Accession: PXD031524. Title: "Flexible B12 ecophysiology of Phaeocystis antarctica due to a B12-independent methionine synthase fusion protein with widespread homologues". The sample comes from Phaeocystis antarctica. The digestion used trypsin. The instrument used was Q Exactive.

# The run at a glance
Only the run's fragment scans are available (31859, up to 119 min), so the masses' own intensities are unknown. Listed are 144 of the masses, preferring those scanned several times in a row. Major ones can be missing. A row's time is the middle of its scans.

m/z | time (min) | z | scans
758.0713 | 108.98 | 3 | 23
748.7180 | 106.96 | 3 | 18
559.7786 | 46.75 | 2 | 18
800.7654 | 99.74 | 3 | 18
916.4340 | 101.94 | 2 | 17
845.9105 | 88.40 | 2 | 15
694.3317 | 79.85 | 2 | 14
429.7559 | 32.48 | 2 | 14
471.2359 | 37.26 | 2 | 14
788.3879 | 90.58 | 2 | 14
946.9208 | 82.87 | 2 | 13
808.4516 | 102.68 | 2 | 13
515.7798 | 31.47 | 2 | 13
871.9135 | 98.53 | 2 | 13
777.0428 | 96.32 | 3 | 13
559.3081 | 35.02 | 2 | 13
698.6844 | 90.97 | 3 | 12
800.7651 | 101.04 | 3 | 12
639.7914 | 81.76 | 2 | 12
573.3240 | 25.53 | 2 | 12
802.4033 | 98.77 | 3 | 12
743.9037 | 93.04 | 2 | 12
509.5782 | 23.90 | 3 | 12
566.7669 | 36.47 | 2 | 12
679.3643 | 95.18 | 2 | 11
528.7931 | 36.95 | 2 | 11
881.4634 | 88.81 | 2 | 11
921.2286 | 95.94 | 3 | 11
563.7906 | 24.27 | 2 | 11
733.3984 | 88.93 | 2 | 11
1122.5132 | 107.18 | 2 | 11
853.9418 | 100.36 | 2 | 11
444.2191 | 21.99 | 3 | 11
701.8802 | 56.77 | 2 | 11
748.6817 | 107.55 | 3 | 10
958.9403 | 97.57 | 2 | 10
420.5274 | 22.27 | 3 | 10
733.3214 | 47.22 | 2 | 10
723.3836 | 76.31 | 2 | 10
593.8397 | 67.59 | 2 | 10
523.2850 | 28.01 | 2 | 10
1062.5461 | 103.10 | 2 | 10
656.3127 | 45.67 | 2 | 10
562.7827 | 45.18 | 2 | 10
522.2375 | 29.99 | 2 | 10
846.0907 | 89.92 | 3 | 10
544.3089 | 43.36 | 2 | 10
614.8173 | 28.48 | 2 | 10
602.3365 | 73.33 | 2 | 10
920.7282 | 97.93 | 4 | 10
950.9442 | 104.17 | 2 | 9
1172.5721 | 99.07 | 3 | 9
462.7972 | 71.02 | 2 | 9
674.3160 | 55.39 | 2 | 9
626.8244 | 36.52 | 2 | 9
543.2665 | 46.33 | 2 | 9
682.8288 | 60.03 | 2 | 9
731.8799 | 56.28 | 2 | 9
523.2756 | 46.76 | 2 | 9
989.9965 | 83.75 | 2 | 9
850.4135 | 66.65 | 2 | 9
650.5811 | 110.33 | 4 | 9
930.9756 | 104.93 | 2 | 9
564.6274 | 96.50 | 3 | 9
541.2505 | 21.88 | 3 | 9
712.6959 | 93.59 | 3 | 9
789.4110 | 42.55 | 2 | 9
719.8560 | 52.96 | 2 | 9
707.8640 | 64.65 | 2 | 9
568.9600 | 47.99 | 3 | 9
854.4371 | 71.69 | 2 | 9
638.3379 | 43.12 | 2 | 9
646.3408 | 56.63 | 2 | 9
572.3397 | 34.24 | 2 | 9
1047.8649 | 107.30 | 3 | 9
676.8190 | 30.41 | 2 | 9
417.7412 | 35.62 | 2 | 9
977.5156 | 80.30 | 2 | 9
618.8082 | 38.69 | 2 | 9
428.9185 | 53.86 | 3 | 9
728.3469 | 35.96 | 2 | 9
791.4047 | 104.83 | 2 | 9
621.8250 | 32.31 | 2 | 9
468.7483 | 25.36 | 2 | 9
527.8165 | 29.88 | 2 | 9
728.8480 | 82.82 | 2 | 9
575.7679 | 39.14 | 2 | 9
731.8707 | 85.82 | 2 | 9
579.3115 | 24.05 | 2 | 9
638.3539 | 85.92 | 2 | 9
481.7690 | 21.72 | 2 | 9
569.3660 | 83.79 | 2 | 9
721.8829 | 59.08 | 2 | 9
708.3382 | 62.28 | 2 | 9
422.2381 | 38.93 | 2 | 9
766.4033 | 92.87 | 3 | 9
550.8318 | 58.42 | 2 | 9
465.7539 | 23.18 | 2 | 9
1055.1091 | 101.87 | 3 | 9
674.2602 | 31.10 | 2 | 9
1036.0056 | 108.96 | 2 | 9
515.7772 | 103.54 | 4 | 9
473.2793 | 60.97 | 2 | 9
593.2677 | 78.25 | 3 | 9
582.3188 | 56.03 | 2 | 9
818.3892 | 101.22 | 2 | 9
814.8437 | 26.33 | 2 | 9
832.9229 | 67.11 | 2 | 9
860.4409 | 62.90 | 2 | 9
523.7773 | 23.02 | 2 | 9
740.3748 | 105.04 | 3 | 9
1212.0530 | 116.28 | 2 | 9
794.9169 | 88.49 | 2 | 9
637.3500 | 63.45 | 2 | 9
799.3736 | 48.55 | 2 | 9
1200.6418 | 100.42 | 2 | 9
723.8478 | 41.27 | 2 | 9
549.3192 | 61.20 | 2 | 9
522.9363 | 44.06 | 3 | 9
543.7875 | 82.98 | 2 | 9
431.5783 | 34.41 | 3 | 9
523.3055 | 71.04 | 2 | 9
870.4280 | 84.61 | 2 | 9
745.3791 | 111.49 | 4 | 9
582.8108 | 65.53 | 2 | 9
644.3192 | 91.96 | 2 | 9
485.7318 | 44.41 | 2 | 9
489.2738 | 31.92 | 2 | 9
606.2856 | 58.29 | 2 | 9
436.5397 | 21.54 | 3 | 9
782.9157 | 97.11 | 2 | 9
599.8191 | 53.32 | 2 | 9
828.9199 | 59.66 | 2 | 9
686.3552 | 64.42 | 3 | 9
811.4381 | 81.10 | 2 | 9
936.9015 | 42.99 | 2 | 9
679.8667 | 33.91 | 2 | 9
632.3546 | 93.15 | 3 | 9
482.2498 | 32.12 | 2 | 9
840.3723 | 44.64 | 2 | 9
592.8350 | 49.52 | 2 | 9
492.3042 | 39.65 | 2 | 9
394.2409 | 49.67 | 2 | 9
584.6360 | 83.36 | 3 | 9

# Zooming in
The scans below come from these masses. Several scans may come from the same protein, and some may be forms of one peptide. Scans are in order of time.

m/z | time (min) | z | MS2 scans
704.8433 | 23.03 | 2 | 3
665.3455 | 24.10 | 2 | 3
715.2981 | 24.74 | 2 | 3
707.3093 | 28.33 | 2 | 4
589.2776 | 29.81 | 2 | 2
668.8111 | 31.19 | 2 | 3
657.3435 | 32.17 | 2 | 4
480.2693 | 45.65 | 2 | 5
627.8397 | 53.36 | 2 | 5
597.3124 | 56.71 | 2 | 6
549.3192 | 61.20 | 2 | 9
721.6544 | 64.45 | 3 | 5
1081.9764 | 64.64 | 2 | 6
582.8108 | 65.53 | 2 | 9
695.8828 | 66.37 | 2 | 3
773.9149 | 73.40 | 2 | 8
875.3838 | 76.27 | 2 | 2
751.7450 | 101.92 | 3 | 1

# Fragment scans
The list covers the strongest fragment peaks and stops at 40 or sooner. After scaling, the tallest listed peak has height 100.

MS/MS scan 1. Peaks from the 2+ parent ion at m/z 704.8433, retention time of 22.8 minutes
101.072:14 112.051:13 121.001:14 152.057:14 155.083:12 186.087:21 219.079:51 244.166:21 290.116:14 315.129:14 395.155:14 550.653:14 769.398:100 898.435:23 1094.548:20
Assignment: QADPVEPSAPQNR, probability 0.90
Protein: RRM domain-containing protein (PANT1444_LOCUS13246, A0A7S0EUZ8)
Fragment matches: 101.072 -> a1 | 315.129 -> b3 | 395.155 -> b4-NH3 | 769.398 -> y7 | 898.435 -> y8 | 1094.548 -> y10

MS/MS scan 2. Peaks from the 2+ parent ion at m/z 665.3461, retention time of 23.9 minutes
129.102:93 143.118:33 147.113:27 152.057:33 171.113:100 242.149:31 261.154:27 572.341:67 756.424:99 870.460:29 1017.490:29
Assignment: VAAAM[+15.9949]NPSPTLNK, probability 0.99
Protein: Isocitrate dehydrogenase (NADP(+)) (PANT1444_LOCUS1262, A0A7S0H6H7)
Fragment matches: 129.102 -> y1-H2O | 143.118 -> a2 | 147.113 -> y1 | 171.113 -> b2 | 242.149 -> b3 | 261.154 -> y2 | 572.341 -> y5 | 756.424 -> y7 | 870.460 -> y8 | 1017.490 -> y9

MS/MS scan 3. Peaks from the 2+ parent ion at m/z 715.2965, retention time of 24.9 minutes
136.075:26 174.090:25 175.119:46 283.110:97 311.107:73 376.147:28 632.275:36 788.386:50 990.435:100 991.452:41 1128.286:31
Assignment: M[+15.9949]YESDGADEVAAR, probability 0.90
Protein: 4-hydroxy-tetrahydrodipicolinate reductase (PANT1444_LOCUS11339, A0A7S0ER89)
Fragment matches: 136.075 -> immonium Y | 175.119 -> y1 | 283.110 -> a2 | 311.107 -> b2 | 788.386 -> y8 | 990.435 -> y10

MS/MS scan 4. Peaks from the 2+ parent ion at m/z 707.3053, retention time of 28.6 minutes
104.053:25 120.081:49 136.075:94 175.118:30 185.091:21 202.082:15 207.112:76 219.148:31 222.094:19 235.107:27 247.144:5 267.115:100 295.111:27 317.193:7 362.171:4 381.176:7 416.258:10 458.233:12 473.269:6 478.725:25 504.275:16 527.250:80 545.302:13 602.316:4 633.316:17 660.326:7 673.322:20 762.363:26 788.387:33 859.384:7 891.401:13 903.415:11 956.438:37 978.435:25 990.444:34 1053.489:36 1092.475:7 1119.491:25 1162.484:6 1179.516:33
Compared with scan 3, this peptide measures about 15.98 Da lighter. Recurring here: scan 3's y1, y8 and y10.
Assignment: MYESDGADEVAAR, probability 0.90
Protein: 4-hydroxy-tetrahydrodipicolinate reductase (PANT1444_LOCUS11339, A0A7S0ER89)
Fragment matches: 104.053 -> immonium M | 136.075 -> immonium Y | 175.118 -> y1 | 267.115 -> a2 | 295.111 -> b2 | 317.193 -> y3 | 416.258 -> y4 | 545.302 -> y5 | 660.326 -> y6 | 788.387 -> y8 | 903.415 -> y9 | 990.444 -> y10 | 1119.491 -> y11

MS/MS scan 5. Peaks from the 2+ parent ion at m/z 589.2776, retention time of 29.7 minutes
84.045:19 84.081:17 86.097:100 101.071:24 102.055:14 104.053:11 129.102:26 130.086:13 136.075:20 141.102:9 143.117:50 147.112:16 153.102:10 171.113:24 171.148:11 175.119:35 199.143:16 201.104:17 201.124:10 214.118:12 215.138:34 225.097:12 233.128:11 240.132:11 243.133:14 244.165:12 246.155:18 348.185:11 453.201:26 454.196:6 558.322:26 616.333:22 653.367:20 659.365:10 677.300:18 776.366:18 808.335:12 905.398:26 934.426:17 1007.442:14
Assignment: LEDC[+57.0215]TPLSGGK as its M+1 isotope, probability 0.90
Protein: Carbamoyl-phosphate synthase small subunit N-terminal domain-containing protein (PANT1444_LOCUS1871, A0A7S0H7A4)
Fragment matches: 84.045 -> immonium E-H2O | 84.081 -> immonium K-NH3 | 86.097 -> immonium L/I | 102.055 -> immonium E | 129.102 -> y1-H2O | 130.086 -> y1-NH3 | 147.112 -> y1 | 215.138 -> a2 | 243.133 -> b2 | 348.185 -> y4 | 558.322 -> y6 | 659.365 -> y7 | 934.426 -> y9

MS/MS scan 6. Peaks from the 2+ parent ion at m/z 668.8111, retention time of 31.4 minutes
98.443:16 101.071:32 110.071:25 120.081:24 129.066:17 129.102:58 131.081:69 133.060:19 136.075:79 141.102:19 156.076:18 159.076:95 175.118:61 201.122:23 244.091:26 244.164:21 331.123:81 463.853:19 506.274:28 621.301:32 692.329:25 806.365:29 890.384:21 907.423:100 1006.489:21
Assignment: SAGDVTNADVMTR, probability 0.99
Protein: RRM domain-containing protein (PANT1444_LOCUS2949, A0A7S0H8S0)
Fragment matches: 101.071 -> int(AG-CO) | 129.066 -> int(AG) | 131.081 -> a2 | 159.076 -> b2 | 175.118 -> y1 | 201.122 -> int(VT) | 244.091 -> int(AGD) | 331.123 -> b4 | 506.274 -> y4 | 621.301 -> y5 | 692.329 -> y6 | 907.423 -> y8 | 1006.489 -> y9

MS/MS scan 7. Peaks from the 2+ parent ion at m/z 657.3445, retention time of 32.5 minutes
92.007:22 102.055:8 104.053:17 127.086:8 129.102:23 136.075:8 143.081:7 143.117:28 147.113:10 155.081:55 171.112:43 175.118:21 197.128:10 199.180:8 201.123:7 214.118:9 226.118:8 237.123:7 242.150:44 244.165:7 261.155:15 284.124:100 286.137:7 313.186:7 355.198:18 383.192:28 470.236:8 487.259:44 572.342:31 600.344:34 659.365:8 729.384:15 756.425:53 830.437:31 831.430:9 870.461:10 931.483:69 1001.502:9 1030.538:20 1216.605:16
Against scan 2, the neutral mass is about 16.00 Da lighter. Shared peaks include scan 2's b2, b3, y1, y2, y5, y7 and y8. Moved by the same mass: scan 2's y9 to 1001.502.
Assignment: VAAAMNPSPTLNK, probability 0.99
Protein: Isocitrate dehydrogenase (NADP(+)) (PANT1444_LOCUS1262, A0A7S0H6H7)
Fragment matches: 104.053 -> immonium M | 129.102 -> y1-H2O | 143.117 -> a2 | 147.113 -> y1 | 171.112 -> b2 | 214.118 -> int(AAA) | 242.150 -> b3 | 261.155 -> y2 | 286.137 -> int(SPT) | 313.186 -> b4 | 383.192 -> int(PSPT) | 572.342 -> y5 | 659.365 -> y6 | 756.425 -> y7 | 870.461 -> y8 | 1001.502 -> y9

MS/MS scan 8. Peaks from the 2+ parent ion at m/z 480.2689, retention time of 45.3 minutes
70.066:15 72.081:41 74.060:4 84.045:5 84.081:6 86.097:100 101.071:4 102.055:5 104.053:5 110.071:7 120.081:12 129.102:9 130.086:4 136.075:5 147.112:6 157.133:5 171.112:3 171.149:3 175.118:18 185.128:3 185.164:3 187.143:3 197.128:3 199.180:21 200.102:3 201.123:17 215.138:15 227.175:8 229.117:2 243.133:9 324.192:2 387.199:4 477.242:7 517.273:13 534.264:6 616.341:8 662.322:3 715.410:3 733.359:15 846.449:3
Assignment: ILAQFPDR, probability 0.99
Protein: Isocitrate dehydrogenase (NADP(+)) (PANT1444_LOCUS1262, A0A7S0H6H7)
Fragment matches: 70.066 -> immonium P | 84.045 -> immonium Q-NH3 | 86.097 -> immonium L/I | 101.071 -> immonium Q | 120.081 -> immonium F | 157.133 -> int(LA-CO) | 175.118 -> y1 | 185.128 -> int(LA) | 199.180 -> a2 | 200.102 -> int(AQ) | 227.175 -> b2 | 387.199 -> y3 | 534.264 -> y4 | 662.322 -> y5 | 733.359 -> y6 | 846.449 -> y7

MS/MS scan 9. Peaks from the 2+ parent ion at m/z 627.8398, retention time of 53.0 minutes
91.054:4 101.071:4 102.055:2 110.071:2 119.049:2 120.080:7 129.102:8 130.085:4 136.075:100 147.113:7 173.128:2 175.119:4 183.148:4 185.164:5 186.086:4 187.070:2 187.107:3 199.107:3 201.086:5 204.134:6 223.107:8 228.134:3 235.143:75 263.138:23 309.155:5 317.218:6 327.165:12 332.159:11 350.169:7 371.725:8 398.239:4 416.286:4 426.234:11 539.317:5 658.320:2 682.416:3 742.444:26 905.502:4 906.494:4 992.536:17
Assignment: YVSYPTQVLGK, probability 0.99
Protein: Sugar phosphate transporter domain-containing protein (PANT1444_LOCUS11502, A0A7S0ETA6)
Fragment matches: 101.071 -> immonium Q | 129.102 -> y1-H2O | 130.085 -> y1-NH3 | 136.075 -> immonium Y | 147.113 -> y1 | 187.107 -> y2-NH3 | 199.107 -> int(PT) | 204.134 -> y2 | 228.134 -> int(QV) | 235.143 -> a2 | 263.138 -> b2 | 309.155 -> int(PTQ-H2O) | 317.218 -> y3 | 327.165 -> int(PTQ) | 332.159 -> b3-H2O | 350.169 -> b3 | 371.725 -> y7++ | 398.239 -> int(QVLG) | 416.286 -> y4 | 426.234 -> int(PTQV) | 539.317 -> int(PTQVL) | 742.444 -> y7 | 905.502 -> y8 | 992.536 -> y9

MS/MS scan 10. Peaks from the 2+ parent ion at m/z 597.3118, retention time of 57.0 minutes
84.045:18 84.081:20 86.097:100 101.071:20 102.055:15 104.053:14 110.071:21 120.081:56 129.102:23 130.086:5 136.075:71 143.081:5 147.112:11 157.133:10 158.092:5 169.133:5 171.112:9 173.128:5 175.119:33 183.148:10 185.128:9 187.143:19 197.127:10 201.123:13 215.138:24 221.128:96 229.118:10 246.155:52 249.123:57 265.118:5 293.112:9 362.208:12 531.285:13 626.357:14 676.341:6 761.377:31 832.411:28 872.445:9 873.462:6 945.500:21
Assignment: TFLATEVADAR, probability 0.99
Protein: Isocitrate dehydrogenase (NADP(+)) (PANT1444_LOCUS1262, A0A7S0H6H7)
Fragment matches: 84.045 -> immonium E-H2O | 86.097 -> immonium L/I | 102.055 -> immonium E | 120.081 -> immonium F | 157.133 -> int(LA-CO) | 158.092 -> y1-NH3 | 171.112 -> int(VA) | 175.119 -> y1 | 185.128 -> int(LA) | 201.123 -> int(EV-CO) | 221.128 -> a2 | 229.118 -> int(EV) | 246.155 -> y2 | 249.123 -> b2 | 362.208 -> b3 | 531.285 -> y5 | 761.377 -> y7 | 832.411 -> y8 | 945.500 -> y9

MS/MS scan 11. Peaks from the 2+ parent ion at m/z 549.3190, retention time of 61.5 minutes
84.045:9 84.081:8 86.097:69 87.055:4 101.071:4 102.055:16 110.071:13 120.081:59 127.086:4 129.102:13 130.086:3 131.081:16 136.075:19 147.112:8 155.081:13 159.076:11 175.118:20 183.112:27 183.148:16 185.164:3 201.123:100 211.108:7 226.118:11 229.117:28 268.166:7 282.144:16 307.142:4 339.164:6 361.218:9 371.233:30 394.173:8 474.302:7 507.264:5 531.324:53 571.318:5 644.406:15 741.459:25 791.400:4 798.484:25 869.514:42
Assignment: EVAGPLGLSVR, probability 0.99
Protein: Phosphagen kinase C-terminal domain-containing protein (PANT1444_LOCUS3469, A0A6T7PQ97)
Fragment matches: 84.045 -> immonium E-H2O | 86.097 -> immonium L/I | 102.055 -> a1 | 127.086 -> int(GP-CO) | 155.081 -> int(GP) | 175.118 -> y1 | 201.123 -> a2 | 211.108 -> b2-H2O | 226.118 -> int(AGP) | 229.117 -> b2 | 268.166 -> int(GPL) | 282.144 -> b3-H2O | 339.164 -> b4-H2O | 361.218 -> y3 | 371.233 -> y7++ | 474.302 -> y4 | 531.324 -> y5 | 644.406 -> y6 | 741.459 -> y7 | 798.484 -> y8 | 869.514 -> y9

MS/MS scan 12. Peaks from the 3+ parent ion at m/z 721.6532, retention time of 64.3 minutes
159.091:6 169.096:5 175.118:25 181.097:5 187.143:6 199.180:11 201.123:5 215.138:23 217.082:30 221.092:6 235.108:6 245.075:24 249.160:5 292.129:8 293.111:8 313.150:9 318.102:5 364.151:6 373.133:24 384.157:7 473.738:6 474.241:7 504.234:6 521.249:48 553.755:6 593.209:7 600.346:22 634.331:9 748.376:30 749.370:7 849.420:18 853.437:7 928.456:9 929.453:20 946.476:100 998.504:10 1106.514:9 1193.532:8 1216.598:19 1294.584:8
Assignment: DEQYGYITSC[+57.0215]PTNLGTGMR, probability 0.99
Protein: Phosphagen kinase C-terminal domain-containing protein (PANT1444_LOCUS3469, A0A6T7PQ97)
Fragment matches: 175.118 -> y1 | 187.143 -> int(IT-CO) | 215.138 -> int(IT) | 217.082 -> a2 | 221.092 -> int(YG) | 245.075 -> b2 | 292.129 -> int(QY) | 313.150 -> int(PTN) | 373.133 -> b3 | 473.738 -> y9++ | 474.241 -> y9++ 13C | 521.249 -> y5 | 553.755 -> y10++ | 593.209 -> b5 | 634.331 -> y6 | 748.376 -> y7 | 849.420 -> y8 | 928.456 -> y9-H2O | 929.453 -> y9-NH3 | 946.476 -> y9 | 1106.514 -> y10 | 1193.532 -> y11 | 1294.584 -> y12

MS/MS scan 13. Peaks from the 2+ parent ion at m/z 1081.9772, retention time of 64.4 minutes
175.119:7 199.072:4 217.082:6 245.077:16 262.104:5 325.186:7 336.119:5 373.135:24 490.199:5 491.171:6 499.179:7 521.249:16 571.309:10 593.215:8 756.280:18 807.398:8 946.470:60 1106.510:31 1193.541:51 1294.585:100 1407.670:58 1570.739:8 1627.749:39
Same neutral mass as scan 12, at another charge and at about the same time. Recurring here: that scan's b3, b5, y1, y5, y9, y10, y11 and y12.
Assignment: DEQYGYITSC[+57.0215]PTNLGTGMR, probability 0.99
Protein: Phosphagen kinase C-terminal domain-containing protein (PANT1444_LOCUS3469, A0A6T7PQ97)
Fragment matches: 175.119 -> y1 | 217.082 -> a2 | 245.077 -> b2 | 373.135 -> b3 | 521.249 -> y5 | 593.215 -> b5 | 756.280 -> b6 | 946.470 -> y9 | 1106.510 -> y10 | 1193.541 -> y11 | 1294.585 -> y12 | 1407.670 -> y13 | 1570.739 -> y14 | 1627.749 -> y15

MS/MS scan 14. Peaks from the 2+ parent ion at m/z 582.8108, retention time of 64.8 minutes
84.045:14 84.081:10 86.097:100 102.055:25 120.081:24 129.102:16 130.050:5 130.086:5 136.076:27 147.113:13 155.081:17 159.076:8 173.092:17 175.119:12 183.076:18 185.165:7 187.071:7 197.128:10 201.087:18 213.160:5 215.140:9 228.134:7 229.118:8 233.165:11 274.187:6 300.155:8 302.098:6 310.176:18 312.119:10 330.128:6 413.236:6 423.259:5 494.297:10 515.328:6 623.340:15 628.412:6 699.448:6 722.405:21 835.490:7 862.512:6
Assignment: EAEIVEALYK, probability 0.99
Protein: Phosphagen kinase C-terminal domain-containing protein (PANT1444_LOCUS3469, A0A6T7PQ97)
Fragment matches: 84.045 -> immonium E-H2O | 84.081 -> immonium K-NH3 | 86.097 -> immonium L/I | 102.055 -> a1 | 129.102 -> y1-H2O | 130.086 -> y1-NH3 | 136.076 -> immonium Y | 147.113 -> y1 | 173.092 -> a2 | 183.076 -> b2-H2O | 185.165 -> int(IV-CO) | 201.087 -> b2 | 213.160 -> int(IV) | 229.118 -> int(VE) | 300.155 -> int(VEA) | 310.176 -> y2 | 312.119 -> b3-H2O | 330.128 -> b3 | 413.236 -> int(AEIV) | 423.259 -> y3 | 494.297 -> y4 | 623.340 -> y5 | 722.405 -> y6 | 835.490 -> y7

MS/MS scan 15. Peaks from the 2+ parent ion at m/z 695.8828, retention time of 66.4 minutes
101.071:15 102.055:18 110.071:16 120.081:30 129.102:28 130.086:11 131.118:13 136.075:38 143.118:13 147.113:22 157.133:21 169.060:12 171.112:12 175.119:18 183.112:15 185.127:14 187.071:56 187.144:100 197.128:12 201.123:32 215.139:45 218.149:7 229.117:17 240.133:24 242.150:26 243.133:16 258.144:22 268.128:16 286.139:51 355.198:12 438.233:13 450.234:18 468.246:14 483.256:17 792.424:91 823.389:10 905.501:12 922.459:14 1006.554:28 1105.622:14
Assignment: EGVVTLPSGLQYK, probability 0.99
Protein: peptidylprolyl isomerase (PANT1444_LOCUS20261, A0A7S0NF69)
Fragment matches: 101.071 -> immonium Q | 102.055 -> a1 | 129.102 -> y1-H2O | 130.086 -> y1-NH3 | 136.075 -> immonium Y | 143.118 -> int(GL-CO) | 147.113 -> y1 | 169.060 -> b2-H2O | 171.112 -> int(GL) | 183.112 -> int(VT-H2O) | 187.071 -> b2 | 187.144 -> int(TL-CO) | 197.128 -> int(TL-H2O) | 201.123 -> int(VT) | 215.139 -> int(TL) | 242.150 -> int(LQ) | 258.144 -> a3 | 268.128 -> b3-H2O | 286.139 -> b3 | 355.198 -> int(LPSG) | 438.233 -> y3 | 468.246 -> b5-H2O | 483.256 -> int(PSGLQ) | 792.424 -> y7 | 905.501 -> y8 | 1006.554 -> y9 | 1105.622 -> y10

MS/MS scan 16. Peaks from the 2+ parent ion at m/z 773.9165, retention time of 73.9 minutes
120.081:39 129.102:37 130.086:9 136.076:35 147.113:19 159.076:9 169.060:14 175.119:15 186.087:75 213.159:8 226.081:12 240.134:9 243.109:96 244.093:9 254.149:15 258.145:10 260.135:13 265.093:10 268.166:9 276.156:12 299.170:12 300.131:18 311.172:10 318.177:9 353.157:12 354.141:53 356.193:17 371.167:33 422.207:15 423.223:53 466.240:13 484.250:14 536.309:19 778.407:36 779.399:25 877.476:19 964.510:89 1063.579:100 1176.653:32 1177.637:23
Assignment: ANGQIVSVNQIFEK, probability 0.99
Protein: Large ribosomal subunit protein eL20 domain-containing protein (PANT1444_LOCUS13721, A0A7S0HMV8)
Fragment matches: 120.081 -> immonium F | 129.102 -> y1-H2O | 130.086 -> y1-NH3 | 147.113 -> y1 | 169.060 -> b2-NH3 | 186.087 -> b2 | 213.159 -> int(IV) | 226.081 -> b3-NH3 | 243.109 -> b3 | 258.145 -> y2-H2O | 276.156 -> y2 | 299.170 -> int(GQI) | 300.131 -> int(NGQ) | 353.157 -> b4-H2O | 354.141 -> b4-NH3 | 356.193 -> int(NQI) | 371.167 -> b4 | 423.223 -> y3 | 466.240 -> b5-H2O | 484.250 -> b5 | 536.309 -> y4 | 778.407 -> y6 | 877.476 -> y7 | 964.510 -> y8 | 1063.579 -> y9 | 1176.653 -> y10

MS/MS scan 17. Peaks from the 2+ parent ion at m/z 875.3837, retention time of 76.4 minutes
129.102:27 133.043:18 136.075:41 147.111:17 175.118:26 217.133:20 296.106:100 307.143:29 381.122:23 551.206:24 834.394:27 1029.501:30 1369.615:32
Assignment: C[+57.0215]YGPFYQAVIEDC[+57.0215]K, probability 0.90
Protein: Isocitrate dehydrogenase (NADP(+)) (PANT1444_LOCUS1262, A0A7S0H6H7)
Fragment matches: 129.102 -> y1-H2O | 133.043 -> a1 | 136.075 -> immonium Y | 147.111 -> y1 | 296.106 -> a2 | 307.143 -> y2 | 381.122 -> b3 | 551.206 -> y4 | 834.394 -> y7 | 1369.615 -> y11

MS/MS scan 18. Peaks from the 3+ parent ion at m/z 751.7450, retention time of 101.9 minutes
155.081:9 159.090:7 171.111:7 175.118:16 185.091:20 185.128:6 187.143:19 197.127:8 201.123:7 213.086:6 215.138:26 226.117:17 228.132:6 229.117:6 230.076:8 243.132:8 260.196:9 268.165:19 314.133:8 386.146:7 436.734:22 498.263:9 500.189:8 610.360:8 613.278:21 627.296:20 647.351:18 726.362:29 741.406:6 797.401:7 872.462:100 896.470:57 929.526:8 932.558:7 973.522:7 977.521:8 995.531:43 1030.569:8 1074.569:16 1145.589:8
Assignment: VPDTLAELGVLATTPQC[+57.0215]NIIK, probability 0.99
Protein: Isocitrate dehydrogenase (NADP(+)) (PANT1444_LOCUS1262, A0A7S0H6H7)
Fragment matches: 171.111 -> int(LG) | 185.091 -> int(PD-CO) | 185.128 -> int(LA) | 187.143 -> y3++ | 197.127 -> b2 | 213.086 -> int(PD) | 215.138 -> int(TL) | 226.117 -> int(PQ) | 228.132 -> int(NI) | 243.132 -> int(EL) | 260.196 -> y2 | 314.133 -> int(PDT) | 386.146 -> int(PQC[+57.0215]) | 436.734 -> y7++ | 500.189 -> int(PQC[+57.0215]N) | 613.278 -> int(PQC[+57.0215]NI) | 627.296 -> int(PDTLAE) | 647.351 -> y5 | 726.362 -> b7 | 872.462 -> y7 | 896.470 -> b9 | 977.521 -> b10-H2O | 995.531 -> b10 | 1074.569 -> y9 | 1145.589 -> y10

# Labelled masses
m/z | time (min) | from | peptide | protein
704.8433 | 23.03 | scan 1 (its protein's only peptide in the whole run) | QADPVEPSAPQNR | RRM domain-containing protein (A0A7S0EUZ8) (rests on one peptide)
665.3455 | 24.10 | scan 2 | VAAAM[+15.9949]NPSPTLNK | Isocitrate dehydrogenase (NADP(+)) (A0A7S0H6H7)
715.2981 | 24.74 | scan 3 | M[+15.9949]YESDGADEVAAR | 4-hydroxy-tetrahydrodipicolinate reductase (A0A7S0ER89)
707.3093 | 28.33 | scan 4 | MYESDGADEVAAR | 4-hydroxy-tetrahydrodipicolinate reductase (A0A7S0ER89)
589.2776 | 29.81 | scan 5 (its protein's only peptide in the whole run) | LEDC[+57.0215]TPLSGGK as its M+1 isotope | Carbamoyl-phosphate synthase small subunit N-terminal domain-containing protein (A0A7S0H7A4) (rests on one peptide)
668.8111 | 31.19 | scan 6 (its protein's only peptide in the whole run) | SAGDVTNADVMTR | RRM domain-containing protein (A0A7S0H8S0) (rests on one peptide)
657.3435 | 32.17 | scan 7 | VAAAMNPSPTLNK | Isocitrate dehydrogenase (NADP(+)) (A0A7S0H6H7)
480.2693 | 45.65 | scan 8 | ILAQFPDR | Isocitrate dehydrogenase (NADP(+)) (A0A7S0H6H7)
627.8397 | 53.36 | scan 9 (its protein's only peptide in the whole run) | YVSYPTQVLGK | Sugar phosphate transporter domain-containing protein (A0A7S0ETA6) (rests on one peptide)
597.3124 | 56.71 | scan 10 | TFLATEVADAR | Isocitrate dehydrogenase (NADP(+)) (A0A7S0H6H7)
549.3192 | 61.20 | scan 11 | EVAGPLGLSVR | Phosphagen kinase C-terminal domain-containing protein (A0A6T7PQ97)
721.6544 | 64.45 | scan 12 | DEQYGYITSC[+57.0215]PTNLGTGMR | Phosphagen kinase C-terminal domain-containing protein (A0A6T7PQ97)
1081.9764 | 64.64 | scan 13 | DEQYGYITSC[+57.0215]PTNLGTGMR | Phosphagen kinase C-terminal domain-containing protein (A0A6T7PQ97)
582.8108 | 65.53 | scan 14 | EAEIVEALYK | Phosphagen kinase C-terminal domain-containing protein (A0A6T7PQ97)
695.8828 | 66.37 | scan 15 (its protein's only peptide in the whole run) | EGVVTLPSGLQYK | peptidylprolyl isomerase (A0A7S0NF69) (rests on one peptide)
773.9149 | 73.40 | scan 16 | ANGQIVSVNQIFEK | Large ribosomal subunit protein eL20 domain-containing protein (A0A7S0HMV8)
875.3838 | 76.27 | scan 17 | C[+57.0215]YGPFYQAVIEDC[+57.0215]K | Isocitrate dehydrogenase (NADP(+)) (A0A7S0H6H7)
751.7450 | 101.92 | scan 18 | VPDTLAELGVLATTPQC[+57.0215]NIIK | Isocitrate dehydrogenase (NADP(+)) (A0A7S0H6H7)

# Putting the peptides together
- Scans 2, 7, 8, 10, 17 and 18: 5 peptides of Isocitrate dehydrogenase (NADP(+)) (PANT1444_LOCUS1262, A0A7S0H6H7). These scans cover residues 72-79, 86-106, 259-269, 406-419 and 743-755 of its 761 residues.
- Scans 11, 12, 13 and 14: 3 peptides of Phosphagen kinase C-terminal domain-containing protein (PANT1444_LOCUS3469, A0A6T7PQ97). These scans cover residues 6-24, 45-55 and 82-91 of its 106 residues.